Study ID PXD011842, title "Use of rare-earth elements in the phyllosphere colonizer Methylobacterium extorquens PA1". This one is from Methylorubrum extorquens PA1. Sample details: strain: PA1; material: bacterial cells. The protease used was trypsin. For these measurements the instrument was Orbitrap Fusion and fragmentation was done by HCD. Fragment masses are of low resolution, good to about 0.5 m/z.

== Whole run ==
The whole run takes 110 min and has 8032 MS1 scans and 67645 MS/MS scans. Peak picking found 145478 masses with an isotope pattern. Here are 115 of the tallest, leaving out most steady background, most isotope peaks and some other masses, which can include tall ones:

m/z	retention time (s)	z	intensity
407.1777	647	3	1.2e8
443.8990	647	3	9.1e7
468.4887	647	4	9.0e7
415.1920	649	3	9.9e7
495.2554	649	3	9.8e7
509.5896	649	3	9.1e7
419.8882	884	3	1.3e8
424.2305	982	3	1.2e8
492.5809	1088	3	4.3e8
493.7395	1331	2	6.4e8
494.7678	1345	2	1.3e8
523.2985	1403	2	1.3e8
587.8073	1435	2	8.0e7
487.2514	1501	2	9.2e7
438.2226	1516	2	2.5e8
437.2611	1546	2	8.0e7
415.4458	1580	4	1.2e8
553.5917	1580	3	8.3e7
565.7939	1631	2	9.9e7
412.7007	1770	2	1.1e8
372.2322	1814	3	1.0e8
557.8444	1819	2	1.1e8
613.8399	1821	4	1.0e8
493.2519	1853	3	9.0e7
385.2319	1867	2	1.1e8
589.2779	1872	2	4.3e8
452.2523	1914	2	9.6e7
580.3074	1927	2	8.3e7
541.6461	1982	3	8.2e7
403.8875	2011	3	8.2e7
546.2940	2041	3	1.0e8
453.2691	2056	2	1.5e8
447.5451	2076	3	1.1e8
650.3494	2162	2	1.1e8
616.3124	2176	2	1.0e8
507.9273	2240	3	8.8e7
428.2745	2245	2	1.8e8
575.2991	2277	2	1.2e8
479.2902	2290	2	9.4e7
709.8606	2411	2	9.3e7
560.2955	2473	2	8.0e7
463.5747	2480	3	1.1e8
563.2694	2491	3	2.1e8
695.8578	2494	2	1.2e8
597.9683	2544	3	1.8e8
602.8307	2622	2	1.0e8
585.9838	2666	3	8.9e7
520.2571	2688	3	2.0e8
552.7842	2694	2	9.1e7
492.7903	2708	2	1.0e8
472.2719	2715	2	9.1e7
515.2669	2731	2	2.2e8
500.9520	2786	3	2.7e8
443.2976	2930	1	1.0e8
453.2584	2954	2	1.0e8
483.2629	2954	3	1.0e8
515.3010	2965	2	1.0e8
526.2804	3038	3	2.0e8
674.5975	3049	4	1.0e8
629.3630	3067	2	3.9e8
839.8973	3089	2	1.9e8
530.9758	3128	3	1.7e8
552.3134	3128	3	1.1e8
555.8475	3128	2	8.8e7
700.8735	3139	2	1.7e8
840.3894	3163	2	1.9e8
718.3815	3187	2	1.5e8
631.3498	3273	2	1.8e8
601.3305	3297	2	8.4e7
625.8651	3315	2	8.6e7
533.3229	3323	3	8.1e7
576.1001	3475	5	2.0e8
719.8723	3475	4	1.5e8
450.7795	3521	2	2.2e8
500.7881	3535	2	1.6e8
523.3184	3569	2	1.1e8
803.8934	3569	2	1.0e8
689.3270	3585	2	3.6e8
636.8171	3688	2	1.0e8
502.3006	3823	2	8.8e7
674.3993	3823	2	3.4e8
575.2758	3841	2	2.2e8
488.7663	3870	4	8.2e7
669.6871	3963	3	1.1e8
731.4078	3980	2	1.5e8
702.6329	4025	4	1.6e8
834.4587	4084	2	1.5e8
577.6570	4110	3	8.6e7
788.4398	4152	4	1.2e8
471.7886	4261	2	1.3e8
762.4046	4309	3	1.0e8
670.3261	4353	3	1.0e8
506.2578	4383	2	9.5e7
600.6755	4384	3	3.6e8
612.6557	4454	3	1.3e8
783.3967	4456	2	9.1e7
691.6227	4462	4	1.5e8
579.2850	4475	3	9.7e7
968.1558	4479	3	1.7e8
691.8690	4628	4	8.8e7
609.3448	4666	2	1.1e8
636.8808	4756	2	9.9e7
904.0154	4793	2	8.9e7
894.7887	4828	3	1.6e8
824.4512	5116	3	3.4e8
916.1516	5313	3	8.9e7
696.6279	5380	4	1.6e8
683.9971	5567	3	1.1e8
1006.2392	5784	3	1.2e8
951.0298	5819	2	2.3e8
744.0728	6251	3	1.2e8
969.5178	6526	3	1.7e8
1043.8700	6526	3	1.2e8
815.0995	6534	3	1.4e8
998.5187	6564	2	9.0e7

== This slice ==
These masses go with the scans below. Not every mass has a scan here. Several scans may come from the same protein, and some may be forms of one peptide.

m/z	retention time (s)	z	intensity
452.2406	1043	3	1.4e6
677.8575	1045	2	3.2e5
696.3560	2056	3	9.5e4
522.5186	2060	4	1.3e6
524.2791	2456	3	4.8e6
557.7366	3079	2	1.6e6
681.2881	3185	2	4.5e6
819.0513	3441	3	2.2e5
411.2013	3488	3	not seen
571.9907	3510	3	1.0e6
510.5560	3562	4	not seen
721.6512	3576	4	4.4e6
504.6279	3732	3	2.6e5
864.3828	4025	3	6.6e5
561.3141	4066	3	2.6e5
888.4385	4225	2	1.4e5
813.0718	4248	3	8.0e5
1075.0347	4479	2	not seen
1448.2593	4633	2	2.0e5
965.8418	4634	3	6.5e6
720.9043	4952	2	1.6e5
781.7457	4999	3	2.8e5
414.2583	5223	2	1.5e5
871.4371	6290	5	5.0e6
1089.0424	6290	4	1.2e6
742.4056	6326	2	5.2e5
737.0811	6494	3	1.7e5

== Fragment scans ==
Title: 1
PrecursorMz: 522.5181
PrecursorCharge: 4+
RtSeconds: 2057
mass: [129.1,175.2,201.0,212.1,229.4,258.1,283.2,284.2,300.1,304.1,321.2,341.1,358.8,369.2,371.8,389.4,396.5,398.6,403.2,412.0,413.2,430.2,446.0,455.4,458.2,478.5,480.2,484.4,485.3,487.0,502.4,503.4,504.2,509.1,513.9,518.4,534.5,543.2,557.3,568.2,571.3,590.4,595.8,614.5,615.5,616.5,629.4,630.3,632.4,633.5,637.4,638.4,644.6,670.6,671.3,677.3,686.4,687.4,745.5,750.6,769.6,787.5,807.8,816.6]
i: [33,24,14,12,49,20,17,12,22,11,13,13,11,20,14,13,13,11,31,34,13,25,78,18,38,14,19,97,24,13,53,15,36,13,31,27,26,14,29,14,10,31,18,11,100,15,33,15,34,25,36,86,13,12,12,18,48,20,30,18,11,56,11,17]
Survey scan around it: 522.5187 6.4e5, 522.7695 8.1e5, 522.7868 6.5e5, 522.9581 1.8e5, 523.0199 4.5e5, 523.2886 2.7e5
Proposed peptide: RFFGEDRPGRGPSGLPGER (confidence 99%)
Source protein: DegQ family serine endoprotease (KEC54_12565, A0A1P8QUM7, Methylorubrum extorquens)
Assignments:
175.2 y(1)
458.2 y(4)
571.3 y(5)
590.4 y(12)^2
484.4 y(14)^3
637.4 b(5)
129.1 a(1)
304.1 y(2) or b(2)
518.4 parent-H2O^4

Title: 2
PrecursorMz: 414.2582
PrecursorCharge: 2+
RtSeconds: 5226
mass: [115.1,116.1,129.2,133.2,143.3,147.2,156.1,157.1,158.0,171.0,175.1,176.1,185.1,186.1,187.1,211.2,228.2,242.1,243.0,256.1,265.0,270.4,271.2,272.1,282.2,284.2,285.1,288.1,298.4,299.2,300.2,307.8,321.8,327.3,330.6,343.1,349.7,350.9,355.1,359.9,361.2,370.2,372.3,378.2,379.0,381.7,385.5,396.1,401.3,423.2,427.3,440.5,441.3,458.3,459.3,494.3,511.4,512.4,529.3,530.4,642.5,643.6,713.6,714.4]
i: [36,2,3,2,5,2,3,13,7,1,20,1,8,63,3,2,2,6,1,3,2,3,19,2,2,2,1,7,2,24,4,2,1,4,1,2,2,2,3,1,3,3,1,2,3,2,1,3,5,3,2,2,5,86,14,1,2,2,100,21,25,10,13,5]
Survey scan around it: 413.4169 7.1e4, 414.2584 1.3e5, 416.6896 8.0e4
Proposed peptide: [+43.0058]-AALAGLLR (confidence 85%); alternatively something unlisted (confidence 15%)
Source protein: Acetyl-CoA:acetoacetyl-CoA transferase, alpha subunit (atoD, A0A1S1NZ53, Methylorubrum extorquens)
Assignments:
175.1 y(1)
288.1 y(2)
401.3 y(3)
458.3 y(4)
529.3 y(5)
642.5 y(6)
713.6 y(7)
115.1 b(1)
186.1 b(2)
299.2 b(3)
370.2 b(4)
157.1 y(1)-H2O
441.3 y(4)-NH3
511.4 y(5)-H2O
271.2 a(3) or y(2)-NH3
459.3 y(4) iso1
530.4 y(5) iso1
643.6 y(6) iso1
714.4 y(7) iso1

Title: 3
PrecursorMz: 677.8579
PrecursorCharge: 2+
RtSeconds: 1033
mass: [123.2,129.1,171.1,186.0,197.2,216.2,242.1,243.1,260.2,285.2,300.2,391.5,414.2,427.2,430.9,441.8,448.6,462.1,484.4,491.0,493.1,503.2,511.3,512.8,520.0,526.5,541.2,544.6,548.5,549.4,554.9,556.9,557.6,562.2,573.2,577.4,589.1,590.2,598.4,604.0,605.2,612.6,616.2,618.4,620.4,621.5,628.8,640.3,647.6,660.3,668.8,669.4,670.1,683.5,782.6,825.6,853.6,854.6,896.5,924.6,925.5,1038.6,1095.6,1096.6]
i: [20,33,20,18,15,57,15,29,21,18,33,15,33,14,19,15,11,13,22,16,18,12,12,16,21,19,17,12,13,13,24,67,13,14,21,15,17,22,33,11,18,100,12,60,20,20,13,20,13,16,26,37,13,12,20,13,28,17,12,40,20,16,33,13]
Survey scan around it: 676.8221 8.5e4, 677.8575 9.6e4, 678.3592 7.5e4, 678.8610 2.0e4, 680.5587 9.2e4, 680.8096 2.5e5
Proposed peptide: RKEPEAAAAGGGQI (confidence 99%)
Source protein: Acetyl-CoA:acetoacetyl-CoA transferase, alpha subunit (atoD, A0A1S1NZ53, Methylorubrum extorquens)
Assignments:
260.2 y(2)
573.2 y(7)
285.2 b(2)
414.2 b(3)
511.3 b(4)
640.3 b(5)
782.6 b(7)
853.6 b(8)
924.6 b(9)
1038.6 b(11)
1095.6 b(12)
612.6 b(13)^2
242.1 y(2)-H2O
300.2 y(3)-NH3
129.1 a(1)
683.5 a(6)
896.5 a(9)
668.8 parent-H2O^2
854.6 b(8) iso1
925.5 b(9) iso1
1096.6 b(12) iso1

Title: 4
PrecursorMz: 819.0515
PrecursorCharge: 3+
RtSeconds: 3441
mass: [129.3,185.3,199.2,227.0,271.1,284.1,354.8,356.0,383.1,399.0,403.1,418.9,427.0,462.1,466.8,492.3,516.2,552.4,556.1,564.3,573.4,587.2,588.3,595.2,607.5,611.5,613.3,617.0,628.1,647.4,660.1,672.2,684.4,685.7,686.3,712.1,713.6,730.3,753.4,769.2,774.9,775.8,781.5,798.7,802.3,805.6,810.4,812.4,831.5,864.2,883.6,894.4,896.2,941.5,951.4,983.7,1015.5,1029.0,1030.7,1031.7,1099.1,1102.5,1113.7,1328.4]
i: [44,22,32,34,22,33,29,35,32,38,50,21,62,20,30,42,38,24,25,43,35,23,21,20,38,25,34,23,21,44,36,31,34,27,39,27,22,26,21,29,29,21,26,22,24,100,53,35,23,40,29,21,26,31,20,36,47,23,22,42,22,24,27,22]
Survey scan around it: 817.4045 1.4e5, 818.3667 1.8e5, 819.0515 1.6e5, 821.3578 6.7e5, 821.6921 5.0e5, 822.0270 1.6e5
Proposed peptide: AQAGSSAPAPLSEADAPEPTDPYGR (confidence 90%)
Source protein: NAD-dependent dehydratase (BK022_27815, A0A1S1NDH3, Methylorubrum extorquens)
Assignments:
492.3 y(4)
607.5 y(5)
354.8 y(6)^2
805.6 y(7)
1031.7 y(9)
1102.5 y(10)
573.4 b(7)

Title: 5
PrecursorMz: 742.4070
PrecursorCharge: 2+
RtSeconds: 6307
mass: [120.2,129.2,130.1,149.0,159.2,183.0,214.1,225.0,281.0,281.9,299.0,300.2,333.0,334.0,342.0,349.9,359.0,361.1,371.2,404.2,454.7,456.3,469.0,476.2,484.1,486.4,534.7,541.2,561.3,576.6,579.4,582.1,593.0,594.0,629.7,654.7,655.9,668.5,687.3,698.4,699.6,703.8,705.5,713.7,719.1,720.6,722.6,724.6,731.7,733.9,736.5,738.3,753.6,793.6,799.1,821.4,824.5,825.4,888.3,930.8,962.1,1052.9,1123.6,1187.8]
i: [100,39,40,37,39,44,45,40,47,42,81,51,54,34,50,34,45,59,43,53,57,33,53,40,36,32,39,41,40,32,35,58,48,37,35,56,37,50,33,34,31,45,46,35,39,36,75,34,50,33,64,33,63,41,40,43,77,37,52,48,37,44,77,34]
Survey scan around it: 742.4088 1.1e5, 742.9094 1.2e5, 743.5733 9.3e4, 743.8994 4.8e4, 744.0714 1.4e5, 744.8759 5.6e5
Proposed peptide: [+43.0058]-GLFADLAIVHAWK (confidence 85%); alternatively something unlisted (confidence 15%)
Source protein: Acetyl-CoA:acetoacetyl-CoA transferase, alpha subunit (atoD, A0A1S1NZ53, Methylorubrum extorquens)
Assignments:
404.2 y(3)
541.2 y(4)
824.5 y(7)
1123.6 y(10)
214.1 b(2)
361.1 b(3)
120.2 F immonium
159.2 W immonium
825.4 y(7) iso1

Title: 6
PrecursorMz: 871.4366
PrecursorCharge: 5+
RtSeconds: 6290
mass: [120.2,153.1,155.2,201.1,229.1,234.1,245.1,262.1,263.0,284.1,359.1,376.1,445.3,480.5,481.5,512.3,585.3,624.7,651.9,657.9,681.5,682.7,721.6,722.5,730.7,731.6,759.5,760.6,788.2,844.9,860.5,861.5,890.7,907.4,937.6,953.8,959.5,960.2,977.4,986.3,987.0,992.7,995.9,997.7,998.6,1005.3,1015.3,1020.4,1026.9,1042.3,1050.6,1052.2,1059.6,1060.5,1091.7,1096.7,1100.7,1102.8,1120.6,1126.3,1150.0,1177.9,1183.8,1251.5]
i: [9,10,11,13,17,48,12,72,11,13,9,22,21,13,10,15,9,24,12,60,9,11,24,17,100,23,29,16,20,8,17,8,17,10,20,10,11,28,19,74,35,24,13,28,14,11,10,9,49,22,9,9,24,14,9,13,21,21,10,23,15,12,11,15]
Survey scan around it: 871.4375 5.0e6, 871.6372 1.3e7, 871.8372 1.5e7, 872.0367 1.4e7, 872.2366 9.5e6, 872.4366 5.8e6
Proposed peptide: NFNPMMATAAEVTVAQVEHLVEPGEIDPDHIHTPGIFIGR (confidence 90%)
Source protein: Acetyl-CoA:acetoacetyl-CoA transferase, alpha subunit (atoD, A0A1S1NZ53, Methylorubrum extorquens)
Assignments:
759.5 y(7)
860.5 y(8)
997.7 y(9)
624.7 y(11)^2
730.7 y(13)^2
937.6 y(17)^2
986.3 y(18)^2
1050.6 y(19)^2
992.7 y(27)^3
262.1 b(2)
376.1 b(3)
907.4 b(8)
245.1 b(2)-NH3
359.1 b(3)-NH3
234.1 a(2)
788.2 y(14)^2 or b(7)-H2O
120.2 F immonium
760.6 y(7) iso1
861.5 y(8) iso1
998.6 y(9) iso1

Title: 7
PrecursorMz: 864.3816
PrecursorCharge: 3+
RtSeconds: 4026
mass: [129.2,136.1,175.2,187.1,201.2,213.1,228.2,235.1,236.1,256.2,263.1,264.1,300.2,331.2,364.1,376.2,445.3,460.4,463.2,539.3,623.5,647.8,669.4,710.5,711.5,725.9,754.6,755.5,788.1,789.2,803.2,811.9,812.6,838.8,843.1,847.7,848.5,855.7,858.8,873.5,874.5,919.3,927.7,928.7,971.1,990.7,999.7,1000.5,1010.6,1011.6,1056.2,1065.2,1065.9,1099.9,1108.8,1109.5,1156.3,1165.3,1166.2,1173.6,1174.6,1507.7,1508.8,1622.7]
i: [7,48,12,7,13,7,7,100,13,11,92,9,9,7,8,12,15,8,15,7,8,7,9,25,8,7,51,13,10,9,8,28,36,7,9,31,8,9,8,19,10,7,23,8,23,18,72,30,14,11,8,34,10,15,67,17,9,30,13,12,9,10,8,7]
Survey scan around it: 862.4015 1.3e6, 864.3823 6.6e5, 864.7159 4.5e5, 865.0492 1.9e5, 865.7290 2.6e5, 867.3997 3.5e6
Proposed peptide: no peptide assigned

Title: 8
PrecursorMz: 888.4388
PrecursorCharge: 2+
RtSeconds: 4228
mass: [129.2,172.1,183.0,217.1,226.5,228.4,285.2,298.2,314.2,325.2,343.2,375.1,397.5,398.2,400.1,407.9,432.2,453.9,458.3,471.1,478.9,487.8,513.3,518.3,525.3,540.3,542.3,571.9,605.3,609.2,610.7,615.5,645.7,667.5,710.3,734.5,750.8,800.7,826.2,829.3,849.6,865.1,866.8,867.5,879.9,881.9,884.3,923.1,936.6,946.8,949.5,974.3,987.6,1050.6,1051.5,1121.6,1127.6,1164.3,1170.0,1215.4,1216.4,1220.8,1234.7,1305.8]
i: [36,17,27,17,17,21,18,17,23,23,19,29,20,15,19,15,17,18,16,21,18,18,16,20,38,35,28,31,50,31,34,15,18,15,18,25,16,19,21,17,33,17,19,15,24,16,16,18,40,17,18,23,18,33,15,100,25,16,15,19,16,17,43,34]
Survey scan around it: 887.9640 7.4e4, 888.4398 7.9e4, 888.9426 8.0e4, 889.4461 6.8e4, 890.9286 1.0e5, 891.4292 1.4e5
Proposed peptide: GNLDAALANSMLSASGQR (confidence 99%)
Source protein: Translocation and assembly module TamB C-terminal domain-containing protein (Mchl_2993, B7KR95, Methylorubrum extorquens)
Assignments:
518.3 y(5)
605.3 y(6)
849.6 y(8)
936.6 y(9)
1050.6 y(10)
1121.6 y(11)
1234.7 y(12)
1305.8 y(13)
172.1 b(2)
285.2 b(3)
400.1 b(4)
471.1 b(5)
542.3 b(6)
525.3 b(6)-NH3
1051.5 y(10) iso1

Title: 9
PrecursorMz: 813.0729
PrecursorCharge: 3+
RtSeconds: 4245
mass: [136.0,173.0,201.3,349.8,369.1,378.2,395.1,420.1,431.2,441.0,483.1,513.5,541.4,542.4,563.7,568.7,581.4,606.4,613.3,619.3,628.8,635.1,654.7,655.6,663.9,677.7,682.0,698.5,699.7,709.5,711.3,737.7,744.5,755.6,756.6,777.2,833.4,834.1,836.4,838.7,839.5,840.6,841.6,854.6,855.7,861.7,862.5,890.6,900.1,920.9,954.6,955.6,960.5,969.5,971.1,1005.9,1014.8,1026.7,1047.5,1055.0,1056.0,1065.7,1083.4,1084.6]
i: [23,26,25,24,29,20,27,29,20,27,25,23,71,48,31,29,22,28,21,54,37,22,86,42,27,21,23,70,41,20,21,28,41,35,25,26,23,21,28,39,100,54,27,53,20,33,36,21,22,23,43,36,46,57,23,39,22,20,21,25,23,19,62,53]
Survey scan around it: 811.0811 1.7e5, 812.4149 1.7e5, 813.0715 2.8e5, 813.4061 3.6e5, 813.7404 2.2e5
Proposed peptide: RGDVILTVDGQTVEDPEAFGYR (confidence 99%)
Source protein: DegQ family serine endoprotease (KEC54_12565, A0A1P8QUM7, Methylorubrum extorquens)
Assignments:
395.1 y(3)
613.3 y(5)
839.5 y(7)
954.6 y(8)
1083.4 y(9)
1005.9 y(18)^2
1055.0 y(19)^2
541.4 b(5)
755.6 b(7)
854.6 b(8)
969.5 b(9)
1026.7 b(10)
628.8 b(12)^2
378.2 y(3)-NH3 or b(7)^2
136.0 Y immonium
840.6 y(7) iso1
855.7 b(8) iso1
1084.6 y(9) iso1

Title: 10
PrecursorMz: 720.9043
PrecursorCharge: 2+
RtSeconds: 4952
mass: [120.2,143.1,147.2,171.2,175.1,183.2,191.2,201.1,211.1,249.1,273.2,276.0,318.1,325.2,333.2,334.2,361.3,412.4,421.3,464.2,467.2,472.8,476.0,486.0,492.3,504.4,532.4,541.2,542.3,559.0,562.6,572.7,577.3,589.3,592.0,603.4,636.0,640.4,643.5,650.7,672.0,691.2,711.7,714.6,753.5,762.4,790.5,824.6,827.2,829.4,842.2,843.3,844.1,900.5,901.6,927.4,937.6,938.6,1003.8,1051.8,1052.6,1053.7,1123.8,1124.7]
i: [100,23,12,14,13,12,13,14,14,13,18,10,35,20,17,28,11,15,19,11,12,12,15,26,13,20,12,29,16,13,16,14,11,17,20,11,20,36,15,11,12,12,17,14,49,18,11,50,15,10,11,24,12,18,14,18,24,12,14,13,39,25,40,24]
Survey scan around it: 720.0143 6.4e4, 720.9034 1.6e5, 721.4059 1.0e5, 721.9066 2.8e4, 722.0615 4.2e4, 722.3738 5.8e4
Compared with scan 5, this peptide measures about 43.01 Da lighter. Recurring here: that scan's y(4), y(7) and y(10). Moved by the same mass: that scan's b(2) to 171.2, b(3) to 318.1.
Proposed peptide: GLFADLAIVHAWK (confidence 99%)
Source protein: Acetyl-CoA:acetoacetyl-CoA transferase, alpha subunit (atoD, A0A1S1NZ53, Methylorubrum extorquens)
Assignments:
147.2 y(1)
333.2 y(2)
541.2 y(4)
640.4 y(5)
753.5 y(6)
824.6 y(7)
937.6 y(8)
1052.6 y(9)
1123.8 y(10)
562.6 y(10)^2
636.0 y(11)^2
171.2 b(2)
318.1 b(3)
504.4 b(5)
900.5 b(9)
143.1 a(2)
361.3 a(4)
120.2 F immonium
938.6 y(8) iso1
1053.7 y(9) iso1
1124.7 y(10) iso1

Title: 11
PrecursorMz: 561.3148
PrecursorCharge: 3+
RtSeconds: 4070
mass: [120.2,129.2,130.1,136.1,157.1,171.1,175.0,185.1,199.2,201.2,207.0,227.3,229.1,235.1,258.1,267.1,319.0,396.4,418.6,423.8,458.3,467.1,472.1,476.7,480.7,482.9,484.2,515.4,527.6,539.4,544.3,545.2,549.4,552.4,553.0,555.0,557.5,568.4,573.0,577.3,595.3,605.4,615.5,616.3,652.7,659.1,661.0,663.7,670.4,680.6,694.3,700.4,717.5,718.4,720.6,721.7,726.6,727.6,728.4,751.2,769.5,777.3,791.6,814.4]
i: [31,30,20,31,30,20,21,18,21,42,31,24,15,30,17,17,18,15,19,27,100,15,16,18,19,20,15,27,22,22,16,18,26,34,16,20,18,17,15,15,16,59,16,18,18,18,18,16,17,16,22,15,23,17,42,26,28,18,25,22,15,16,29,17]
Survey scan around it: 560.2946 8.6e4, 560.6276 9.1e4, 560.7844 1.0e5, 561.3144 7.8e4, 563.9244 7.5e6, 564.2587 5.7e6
Proposed peptide: YALKGISGTADFGILR (confidence 99%)
Source protein: DegQ family serine endoprotease (KEC54_12565, A0A1P8QUM7, Methylorubrum extorquens)
Assignments:
175.0 y(1)
201.2 y(3)^2
458.3 y(4)
605.4 y(5)
720.6 y(6)
791.6 y(7)
235.1 b(2)
539.4 b(11)^2
157.1 y(1)-H2O
515.4 b(5)-H2O
207.0 a(2)
120.2 F immonium
136.1 Y immonium

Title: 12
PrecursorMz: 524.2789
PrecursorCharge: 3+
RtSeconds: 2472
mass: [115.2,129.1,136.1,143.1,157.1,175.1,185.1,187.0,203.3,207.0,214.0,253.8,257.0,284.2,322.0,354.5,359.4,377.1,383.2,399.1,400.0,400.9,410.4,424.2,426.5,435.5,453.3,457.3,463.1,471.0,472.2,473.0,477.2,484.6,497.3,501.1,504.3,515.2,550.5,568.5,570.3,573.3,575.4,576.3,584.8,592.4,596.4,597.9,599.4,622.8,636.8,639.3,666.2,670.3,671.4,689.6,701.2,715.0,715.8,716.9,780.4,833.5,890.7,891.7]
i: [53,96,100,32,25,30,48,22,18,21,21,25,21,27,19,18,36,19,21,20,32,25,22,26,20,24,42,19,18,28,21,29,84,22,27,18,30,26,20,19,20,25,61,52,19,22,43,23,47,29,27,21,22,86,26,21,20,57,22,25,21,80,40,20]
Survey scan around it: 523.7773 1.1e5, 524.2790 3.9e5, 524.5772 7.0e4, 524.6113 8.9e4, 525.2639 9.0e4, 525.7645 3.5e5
Proposed peptide: AAPSVVNVYASHVEK (confidence 99%)
Source protein: DegQ family serine endoprotease (KEC54_12565, A0A1P8QUM7, Methylorubrum extorquens)
Assignments:
599.4 y(5)
670.3 y(6)
833.5 y(7)
573.3 y(10)^2
622.8 y(11)^2
715.0 y(13)^2
477.2 y(13)^3
143.1 b(2)
639.3 b(7)
129.1 y(1)-H2O
115.2 a(2)
136.1 Y immonium
671.4 y(6) iso1

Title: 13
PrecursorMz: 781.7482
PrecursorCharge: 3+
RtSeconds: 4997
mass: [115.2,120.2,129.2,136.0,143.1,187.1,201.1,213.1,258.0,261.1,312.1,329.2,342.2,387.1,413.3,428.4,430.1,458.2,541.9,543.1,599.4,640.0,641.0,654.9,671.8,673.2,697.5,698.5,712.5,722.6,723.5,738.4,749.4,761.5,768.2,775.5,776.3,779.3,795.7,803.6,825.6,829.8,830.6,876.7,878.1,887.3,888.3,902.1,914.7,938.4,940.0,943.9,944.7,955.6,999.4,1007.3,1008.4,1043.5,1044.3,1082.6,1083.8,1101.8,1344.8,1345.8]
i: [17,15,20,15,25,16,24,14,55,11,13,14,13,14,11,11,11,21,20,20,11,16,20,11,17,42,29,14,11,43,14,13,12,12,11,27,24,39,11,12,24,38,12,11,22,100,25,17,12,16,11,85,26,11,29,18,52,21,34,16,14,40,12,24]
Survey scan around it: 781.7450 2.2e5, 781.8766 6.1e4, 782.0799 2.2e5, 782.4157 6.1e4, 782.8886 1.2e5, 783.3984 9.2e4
Proposed peptide: AADAELDTLVFDGSLKGPLSAPR (confidence 99%)
Source protein: Translocation and assembly module TamB C-terminal domain-containing protein (Mchl_2993, B7KR95, Methylorubrum extorquens)
Assignments:
697.5 y(7)
825.6 y(8)
938.4 y(9)
1082.6 y(11)
541.9 y(11)^2
599.4 y(12)^2
1344.8 y(13)
673.2 y(13)^2
722.6 y(14)^2
779.3 y(15)^2
829.8 y(16)^2
887.3 y(17)^2
943.9 y(18)^2
1008.4 y(19)^2
1043.5 y(20)^2
143.1 b(2)
258.0 b(3)
329.2 b(4)
458.2 b(5)
999.4 b(10)
413.3 y(4)-NH3 or y(8)^2
120.2 F immonium
698.5 y(7) iso1
1083.8 y(11) iso1

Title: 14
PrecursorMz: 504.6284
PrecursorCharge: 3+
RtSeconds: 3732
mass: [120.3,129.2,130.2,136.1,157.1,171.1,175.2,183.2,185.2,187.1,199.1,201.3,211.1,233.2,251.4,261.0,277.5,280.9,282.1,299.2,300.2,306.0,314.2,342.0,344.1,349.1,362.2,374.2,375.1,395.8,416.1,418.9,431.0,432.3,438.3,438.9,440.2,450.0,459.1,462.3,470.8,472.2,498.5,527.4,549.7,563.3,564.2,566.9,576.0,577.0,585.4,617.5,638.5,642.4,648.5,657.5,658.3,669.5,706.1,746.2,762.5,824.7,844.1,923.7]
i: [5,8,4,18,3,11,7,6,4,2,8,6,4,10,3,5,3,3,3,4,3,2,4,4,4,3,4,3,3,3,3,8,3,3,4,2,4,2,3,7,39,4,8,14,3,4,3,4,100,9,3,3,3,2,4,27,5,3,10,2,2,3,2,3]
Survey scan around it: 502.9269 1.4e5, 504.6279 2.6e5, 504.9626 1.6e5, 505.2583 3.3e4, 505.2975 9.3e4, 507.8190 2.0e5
Proposed peptide: TPYPLPLASLAGRR (confidence 99%)
Source protein: NAD-dependent dehydratase (BK022_27815, A0A1S1NDH3, Methylorubrum extorquens)
Assignments:
175.2 y(1)
576.0 y(11)^2
657.5 y(12)^2
706.1 y(13)^2
199.1 b(2)
362.2 b(3)
171.1 a(2)
470.8 y(9)^2 or b(9)^2
527.4 y(10)^2 or b(10)^2
136.1 Y immonium

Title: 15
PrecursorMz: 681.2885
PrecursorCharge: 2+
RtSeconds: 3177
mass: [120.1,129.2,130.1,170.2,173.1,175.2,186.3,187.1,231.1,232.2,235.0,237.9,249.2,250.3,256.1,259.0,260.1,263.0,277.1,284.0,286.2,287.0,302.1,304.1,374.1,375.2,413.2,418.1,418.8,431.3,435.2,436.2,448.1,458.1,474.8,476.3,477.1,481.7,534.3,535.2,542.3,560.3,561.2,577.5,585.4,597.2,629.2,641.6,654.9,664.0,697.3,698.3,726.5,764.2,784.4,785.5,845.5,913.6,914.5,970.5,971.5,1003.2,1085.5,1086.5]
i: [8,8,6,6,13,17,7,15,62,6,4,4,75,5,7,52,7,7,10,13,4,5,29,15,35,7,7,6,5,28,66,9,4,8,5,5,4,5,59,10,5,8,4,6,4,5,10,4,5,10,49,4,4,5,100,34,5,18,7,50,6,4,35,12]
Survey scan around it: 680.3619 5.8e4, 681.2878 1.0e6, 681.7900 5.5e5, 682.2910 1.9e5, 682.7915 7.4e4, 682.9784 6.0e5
Proposed peptide: EFDGESYVMER (confidence 99%)
Source protein: Acetyl-CoA:acetoacetyl-CoA transferase, alpha subunit (atoD, A0A1S1NZ53, Methylorubrum extorquens)
Assignments:
175.2 y(1)
304.1 y(2)
435.2 y(3)
534.3 y(4)
697.3 y(5)
784.4 y(6)
913.6 y(7)
970.5 y(8)
1085.5 y(9)
277.1 b(2)
286.2 y(2)-H2O
287.0 y(2)-NH3
418.1 y(3)-NH3
374.1 b(3)-H2O
431.3 b(4)-H2O
560.3 b(5)-H2O
249.2 a(2)
120.1 F immonium
375.2 b(3)-H2O iso1
436.2 y(3) iso1
535.2 y(4) iso1
698.3 y(5) iso1
785.5 y(6) iso1
914.5 y(7) iso1
971.5 y(8) iso1
1086.5 y(9) iso1

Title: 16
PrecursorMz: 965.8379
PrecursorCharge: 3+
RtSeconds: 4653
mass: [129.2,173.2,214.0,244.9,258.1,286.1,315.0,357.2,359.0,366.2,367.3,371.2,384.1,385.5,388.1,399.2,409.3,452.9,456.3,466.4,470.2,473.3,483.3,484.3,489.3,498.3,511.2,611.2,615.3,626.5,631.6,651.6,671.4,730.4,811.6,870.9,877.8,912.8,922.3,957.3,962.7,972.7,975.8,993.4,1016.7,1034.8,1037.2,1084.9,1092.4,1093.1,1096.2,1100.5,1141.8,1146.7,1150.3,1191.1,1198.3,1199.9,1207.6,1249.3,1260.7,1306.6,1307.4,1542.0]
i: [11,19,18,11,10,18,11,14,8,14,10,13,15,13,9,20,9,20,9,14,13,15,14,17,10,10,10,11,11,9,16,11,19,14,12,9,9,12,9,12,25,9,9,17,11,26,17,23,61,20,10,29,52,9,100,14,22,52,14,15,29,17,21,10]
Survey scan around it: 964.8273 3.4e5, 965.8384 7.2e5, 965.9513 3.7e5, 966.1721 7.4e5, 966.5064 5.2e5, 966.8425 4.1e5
Proposed peptide: SLGSGVIVDGSGLVITNNHVIENMNEVK (confidence 90%)
Source protein: DegQ family serine endoprotease (KEC54_12565, A0A1P8QUM7, Methylorubrum extorquens)
Assignments:
489.3 y(4)
877.8 y(15)^2
962.7 y(17)^2
671.4 y(18)^3
1034.8 y(19)^2
1092.4 y(20)^2
1141.8 y(21)^2
1198.3 y(22)^2
258.1 b(3)
972.7 b(11)
384.1 b(5)-H2O
483.3 b(6)-H2O
473.3 a(6)
173.2 a(2) or b(4)^2
357.2 y(3)-H2O or b(8)^2

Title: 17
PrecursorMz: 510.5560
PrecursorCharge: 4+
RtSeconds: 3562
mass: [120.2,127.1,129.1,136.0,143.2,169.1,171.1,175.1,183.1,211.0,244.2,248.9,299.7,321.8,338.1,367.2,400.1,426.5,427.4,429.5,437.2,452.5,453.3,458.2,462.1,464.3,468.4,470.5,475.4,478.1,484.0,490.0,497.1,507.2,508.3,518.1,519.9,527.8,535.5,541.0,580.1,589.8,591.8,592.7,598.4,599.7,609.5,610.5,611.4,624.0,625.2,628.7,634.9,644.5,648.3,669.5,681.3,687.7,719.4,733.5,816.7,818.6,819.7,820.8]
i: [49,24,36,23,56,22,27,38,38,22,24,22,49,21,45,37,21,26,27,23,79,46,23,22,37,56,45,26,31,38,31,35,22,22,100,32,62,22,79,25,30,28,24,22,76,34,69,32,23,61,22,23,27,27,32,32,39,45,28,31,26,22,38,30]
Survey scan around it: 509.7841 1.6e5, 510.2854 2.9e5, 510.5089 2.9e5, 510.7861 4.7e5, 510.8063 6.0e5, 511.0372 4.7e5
Proposed peptide: AVPLSKGEIQLSFAPVVKR (confidence 99%)
Source protein: DegQ family serine endoprotease (KEC54_12565, A0A1P8QUM7, Methylorubrum extorquens)
Assignments:
175.1 y(1)
598.4 y(5)
669.5 y(6)
816.7 y(7)
171.1 b(2)
468.4 b(5)
819.7 b(16)^2
143.2 a(2)
120.2 F immonium

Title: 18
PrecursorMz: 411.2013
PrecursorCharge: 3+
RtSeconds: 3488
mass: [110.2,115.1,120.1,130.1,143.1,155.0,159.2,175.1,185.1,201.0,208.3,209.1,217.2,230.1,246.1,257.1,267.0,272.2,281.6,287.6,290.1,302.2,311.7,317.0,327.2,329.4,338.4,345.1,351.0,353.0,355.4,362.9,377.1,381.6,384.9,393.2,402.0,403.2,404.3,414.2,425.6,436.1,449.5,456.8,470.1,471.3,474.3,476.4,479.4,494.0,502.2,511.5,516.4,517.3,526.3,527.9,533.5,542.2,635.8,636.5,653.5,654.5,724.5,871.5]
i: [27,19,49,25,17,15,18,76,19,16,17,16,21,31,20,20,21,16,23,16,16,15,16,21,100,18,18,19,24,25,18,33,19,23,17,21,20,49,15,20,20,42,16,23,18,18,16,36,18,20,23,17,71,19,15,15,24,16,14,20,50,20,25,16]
Proposed peptide: MNDFAHLLDR (confidence 99%)
Source protein: DNA ligase (ATP) (KEC54_17855, A0AAX3WBU9, Methylorubrum extorquens)
Assignments:
175.1 y(1)
403.2 y(3)
516.4 y(4)
653.5 y(5)
327.2 y(5)^2
724.5 y(6)
362.9 y(6)^2
871.5 y(7)
436.1 y(7)^2
494.0 y(8)^2
246.1 b(2)
272.2 y(2)-H2O
290.1 b(5)^2 or y(2)
110.2 H immonium
120.1 F immonium
404.3 y(3) iso1
517.3 y(4) iso1
654.5 y(5) iso1

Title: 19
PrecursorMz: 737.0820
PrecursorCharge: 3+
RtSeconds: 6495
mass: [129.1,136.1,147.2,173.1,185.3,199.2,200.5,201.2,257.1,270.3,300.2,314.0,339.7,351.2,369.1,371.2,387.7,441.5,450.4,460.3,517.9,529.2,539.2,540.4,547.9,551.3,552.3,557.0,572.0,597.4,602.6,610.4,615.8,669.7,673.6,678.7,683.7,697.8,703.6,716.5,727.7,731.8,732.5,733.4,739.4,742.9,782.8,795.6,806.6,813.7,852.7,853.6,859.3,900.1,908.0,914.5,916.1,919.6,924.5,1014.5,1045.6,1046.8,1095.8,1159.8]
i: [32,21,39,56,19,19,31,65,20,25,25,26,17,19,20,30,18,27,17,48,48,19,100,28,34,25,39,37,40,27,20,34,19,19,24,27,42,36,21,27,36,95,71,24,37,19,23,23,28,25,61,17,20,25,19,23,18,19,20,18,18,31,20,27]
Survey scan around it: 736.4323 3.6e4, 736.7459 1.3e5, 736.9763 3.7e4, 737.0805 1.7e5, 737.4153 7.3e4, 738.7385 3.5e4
Proposed peptide: SLVSVESLAGAVATALEAPGPLR selected as M+1 (confidence 99%)
Source protein: NAD-dependent dehydratase (BK022_27815, A0A1S1NDH3, Methylorubrum extorquens)
Assignments:
539.2 y(5)
610.4 y(6)
739.4 y(7)
852.7 y(8)
697.8 y(15)^2
201.2 b(2)
300.2 b(3)
1014.5 b(11)
597.4 b(6)-H2O
173.1 a(2)
270.3 y(5)^2 or y(2)-H2O
540.4 y(5) iso1
853.6 y(8) iso1

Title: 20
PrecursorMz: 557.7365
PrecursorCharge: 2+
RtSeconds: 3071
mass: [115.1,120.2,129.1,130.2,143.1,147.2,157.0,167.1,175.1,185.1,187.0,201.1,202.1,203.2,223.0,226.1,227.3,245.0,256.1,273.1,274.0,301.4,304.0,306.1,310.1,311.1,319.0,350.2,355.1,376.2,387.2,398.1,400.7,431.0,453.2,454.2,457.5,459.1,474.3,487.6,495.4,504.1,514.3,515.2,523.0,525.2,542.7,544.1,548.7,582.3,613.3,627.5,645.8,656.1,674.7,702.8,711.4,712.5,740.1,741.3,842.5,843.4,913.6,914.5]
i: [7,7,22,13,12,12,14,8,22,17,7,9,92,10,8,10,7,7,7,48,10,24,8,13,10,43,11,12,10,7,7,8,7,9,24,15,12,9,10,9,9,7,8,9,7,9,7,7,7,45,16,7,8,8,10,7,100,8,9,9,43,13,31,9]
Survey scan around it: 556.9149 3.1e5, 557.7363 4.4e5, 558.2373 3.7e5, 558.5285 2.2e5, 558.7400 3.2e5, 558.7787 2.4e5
Proposed peptide: SNAMEEFMR (confidence 99%)
Source protein: DegQ family serine endoprotease (KEC54_12565, A0A1P8QUM7, Methylorubrum extorquens)
Assignments:
175.1 y(1)
306.1 y(2)
453.2 y(3)
582.3 y(4)
711.4 y(5)
842.5 y(6)
913.6 y(7)
457.5 y(7)^2
514.3 y(8)^2
202.1 b(2)
273.1 b(3)
157.0 y(1)-H2O
185.1 b(2)-NH3
256.1 b(3)-NH3
387.2 b(4)-NH3
515.2 b(5)-H2O
245.0 a(3)
376.2 a(4)
548.7 parent-H2O^2
120.2 F immonium
712.5 y(5) iso1
843.4 y(6) iso1
914.5 y(7) iso1

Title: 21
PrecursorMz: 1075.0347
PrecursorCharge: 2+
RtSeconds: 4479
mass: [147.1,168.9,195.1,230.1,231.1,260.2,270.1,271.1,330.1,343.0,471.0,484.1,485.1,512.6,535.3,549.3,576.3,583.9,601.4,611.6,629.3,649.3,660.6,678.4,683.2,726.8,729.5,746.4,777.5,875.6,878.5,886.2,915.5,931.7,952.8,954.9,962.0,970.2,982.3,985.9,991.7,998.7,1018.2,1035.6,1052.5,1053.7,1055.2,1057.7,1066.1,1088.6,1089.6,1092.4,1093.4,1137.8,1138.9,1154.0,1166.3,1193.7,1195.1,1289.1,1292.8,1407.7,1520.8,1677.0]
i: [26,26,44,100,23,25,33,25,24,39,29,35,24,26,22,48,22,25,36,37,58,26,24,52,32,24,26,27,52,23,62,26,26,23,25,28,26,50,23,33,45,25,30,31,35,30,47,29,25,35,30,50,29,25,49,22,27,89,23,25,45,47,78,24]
Proposed peptide: AAAGSDGVLDVTTLTVESDTAR (confidence 99%)
Source protein: Translocation and assembly module TamB C-terminal domain-containing protein (Mchl_2993, B7KR95, Methylorubrum extorquens)
Assignments:
549.3 y(5)
678.4 y(6)
777.5 y(7)
878.5 y(8)
991.7 y(9)
1193.7 y(11)
1292.8 y(12)
1407.7 y(13)
1520.8 y(14)
1677.0 y(16)
629.3 b(8)
1057.7 b(12)
601.4 a(8)
1066.1 parent-H2O^2

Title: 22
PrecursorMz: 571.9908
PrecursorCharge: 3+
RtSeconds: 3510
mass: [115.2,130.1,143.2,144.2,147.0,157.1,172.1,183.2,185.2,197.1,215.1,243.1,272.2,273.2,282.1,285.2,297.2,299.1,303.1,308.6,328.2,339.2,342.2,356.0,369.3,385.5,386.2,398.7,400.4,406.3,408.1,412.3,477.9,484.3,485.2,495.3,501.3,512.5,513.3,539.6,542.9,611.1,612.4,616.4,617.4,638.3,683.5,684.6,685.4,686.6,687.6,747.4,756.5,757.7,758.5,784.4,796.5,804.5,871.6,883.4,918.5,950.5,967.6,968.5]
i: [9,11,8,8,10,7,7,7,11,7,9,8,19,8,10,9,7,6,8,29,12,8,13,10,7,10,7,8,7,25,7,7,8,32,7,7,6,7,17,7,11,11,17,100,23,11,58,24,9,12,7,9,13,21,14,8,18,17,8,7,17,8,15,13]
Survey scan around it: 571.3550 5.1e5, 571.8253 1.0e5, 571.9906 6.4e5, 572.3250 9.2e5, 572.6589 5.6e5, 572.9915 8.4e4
Proposed peptide: KGDVIVAINGMPIASTK (confidence 99%)
Source protein: DegQ family serine endoprotease (KEC54_12565, A0A1P8QUM7, Methylorubrum extorquens)
Assignments:
147.0 y(1)
406.3 y(4)
616.4 y(6)
747.4 y(7)
804.5 y(8)
918.5 y(9)
400.4 b(4)
513.3 b(5)
612.4 b(6)
683.5 b(7)
342.2 b(7)^2
796.5 b(8)
967.6 b(10)
484.3 b(10)^2
130.1 y(1)-NH3
501.3 y(5)-H2O
542.9 y(11)-H2O^2
495.3 b(5)-H2O
950.5 b(10)-NH3
617.4 y(6) iso1
684.6 b(7) iso1

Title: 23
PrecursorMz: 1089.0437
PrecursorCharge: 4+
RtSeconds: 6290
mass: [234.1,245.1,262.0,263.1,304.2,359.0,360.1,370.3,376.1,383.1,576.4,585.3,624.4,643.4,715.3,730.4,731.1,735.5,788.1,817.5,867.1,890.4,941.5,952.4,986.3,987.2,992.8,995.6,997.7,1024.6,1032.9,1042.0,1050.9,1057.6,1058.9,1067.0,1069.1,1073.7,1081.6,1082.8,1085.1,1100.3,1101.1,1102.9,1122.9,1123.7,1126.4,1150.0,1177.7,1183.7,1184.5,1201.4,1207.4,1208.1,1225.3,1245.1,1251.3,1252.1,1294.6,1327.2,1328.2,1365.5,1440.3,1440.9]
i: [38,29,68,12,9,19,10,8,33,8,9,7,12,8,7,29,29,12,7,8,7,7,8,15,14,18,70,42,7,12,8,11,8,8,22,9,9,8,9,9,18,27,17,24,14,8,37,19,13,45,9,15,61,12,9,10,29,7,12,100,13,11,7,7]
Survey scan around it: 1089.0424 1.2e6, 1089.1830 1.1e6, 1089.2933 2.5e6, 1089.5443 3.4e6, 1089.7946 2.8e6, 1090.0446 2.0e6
Same neutral mass as scan 6, at another charge and at about the same time. The peaks in common include that scan's b(2), b(3), y(9), y(11)^2, y(18)^2 and y(27)^3.
Proposed peptide: NFNPMMATAAEVTVAQVEHLVEPGEIDPDHIHTPGIFIGR (confidence 90%)
Source protein: Acetyl-CoA:acetoacetyl-CoA transferase, alpha subunit (atoD, A0A1S1NZ53, Methylorubrum extorquens)
Assignments:
997.7 y(9)
624.4 y(11)^2
788.1 y(14)^2
986.3 y(18)^2
1100.3 y(20)^2
1225.3 y(22)^2
817.5 y(22)^3
992.8 y(27)^3
1126.4 y(31)^3
1207.4 y(34)^3
1294.6 y(36)^3
262.0 b(2)
376.1 b(3)
245.1 b(2)-NH3
359.0 b(3)-NH3
890.4 b(8)-NH3
1069.1 b(20)-H2O^2
234.1 a(2)

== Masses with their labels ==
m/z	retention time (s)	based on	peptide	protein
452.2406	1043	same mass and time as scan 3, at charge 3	RKEPEAAAAGGGQI	atoD
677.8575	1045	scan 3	RKEPEAAAAGGGQI	atoD
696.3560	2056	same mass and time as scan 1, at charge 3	RFFGEDRPGRGPSGLPGER	DegQ family serine endoprotease (A0A1P8QUM7)
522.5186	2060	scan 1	RFFGEDRPGRGPSGLPGER	DegQ family serine endoprotease (A0A1P8QUM7)
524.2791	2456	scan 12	AAPSVVNVYASHVEK	DegQ family serine endoprotease (A0A1P8QUM7)
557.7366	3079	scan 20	SNAMEEFMR	DegQ family serine endoprotease (A0A1P8QUM7)
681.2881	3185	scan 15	EFDGESYVMER	atoD
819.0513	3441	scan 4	AQAGSSAPAPLSEADAPEPTDPYGR	NAD-dependent dehydratase (A0A1S1NDH3)
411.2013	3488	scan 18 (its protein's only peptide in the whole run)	MNDFAHLLDR	DNA ligase (ATP) (A0AAX3WBU9) (rests on one peptide)
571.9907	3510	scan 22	KGDVIVAINGMPIASTK	DegQ family serine endoprotease (A0A1P8QUM7)
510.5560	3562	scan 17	AVPLSKGEIQLSFAPVVKR	DegQ family serine endoprotease (A0A1P8QUM7)
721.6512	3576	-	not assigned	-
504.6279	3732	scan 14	TPYPLPLASLAGRR	NAD-dependent dehydratase (A0A1S1NDH3)
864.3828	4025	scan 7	not assigned	-
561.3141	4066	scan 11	YALKGISGTADFGILR	DegQ family serine endoprotease (A0A1P8QUM7)
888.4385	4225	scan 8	GNLDAALANSMLSASGQR	Translocation and assembly module TamB C-terminal domain-containing protein (B7KR95)
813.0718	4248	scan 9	RGDVILTVDGQTVEDPEAFGYR	DegQ family serine endoprotease (A0A1P8QUM7)
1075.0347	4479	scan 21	AAAGSDGVLDVTTLTVESDTAR	Translocation and assembly module TamB C-terminal domain-containing protein (B7KR95)
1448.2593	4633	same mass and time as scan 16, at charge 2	SLGSGVIVDGSGLVITNNHVIENMNEVK	DegQ family serine endoprotease (A0A1P8QUM7)
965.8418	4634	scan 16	SLGSGVIVDGSGLVITNNHVIENMNEVK	DegQ family serine endoprotease (A0A1P8QUM7)
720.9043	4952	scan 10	GLFADLAIVHAWK	atoD
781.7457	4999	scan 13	AADAELDTLVFDGSLKGPLSAPR	Translocation and assembly module TamB C-terminal domain-containing protein (B7KR95)
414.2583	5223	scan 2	[+43.0058]-AALAGLLR	atoD
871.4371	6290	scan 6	NFNPMMATAAEVTVAQVEHLVEPGEIDPDHIHTPGIFIGR	atoD
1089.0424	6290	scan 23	NFNPMMATAAEVTVAQVEHLVEPGEIDPDHIHTPGIFIGR	atoD
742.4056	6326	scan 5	[+43.0058]-GLFADLAIVHAWK	atoD
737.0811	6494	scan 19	SLVSVESLAGAVATALEAPGPLR selected as M+1	NAD-dependent dehydratase (A0A1S1NDH3)

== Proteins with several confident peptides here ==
- Scans 1, 9, 11, 12, 16, 17, 20 and 22: 8 peptides of DegQ family serine endoprotease (KEC54_12565, A0A1P8QUM7, Methylorubrum extorquens). These scans cover residues 42-75, 80-107, 111-138, 331-368 and 442-458 of its 488 residues.
- Scans 2, 3, 5, 6, 10, 15 and 23: 5 peptides of Acetyl-CoA:acetoacetyl-CoA transferase, alpha subunit (atoD, A0A1S1NZ53, Methylorubrum extorquens). These scans cover residues 10-17, 136-159, 174-213 and 232-245 of its 245 residues.
- Scans 4, 14 and 19: 3 peptides of NAD-dependent dehydratase (BK022_27815, A0A1S1NDH3, Methylorubrum extorquens). These scans cover residues 117-141 and 183-219 of its 239 residues.
- Scans 8, 13 and 21: 3 peptides of Translocation and assembly module TamB C-terminal domain-containing protein (Mchl_2993, B7KR95, Methylorubrum extorquens). These scans cover residues 377-399, 468-489 and 1027-1044 of its 1463 residues.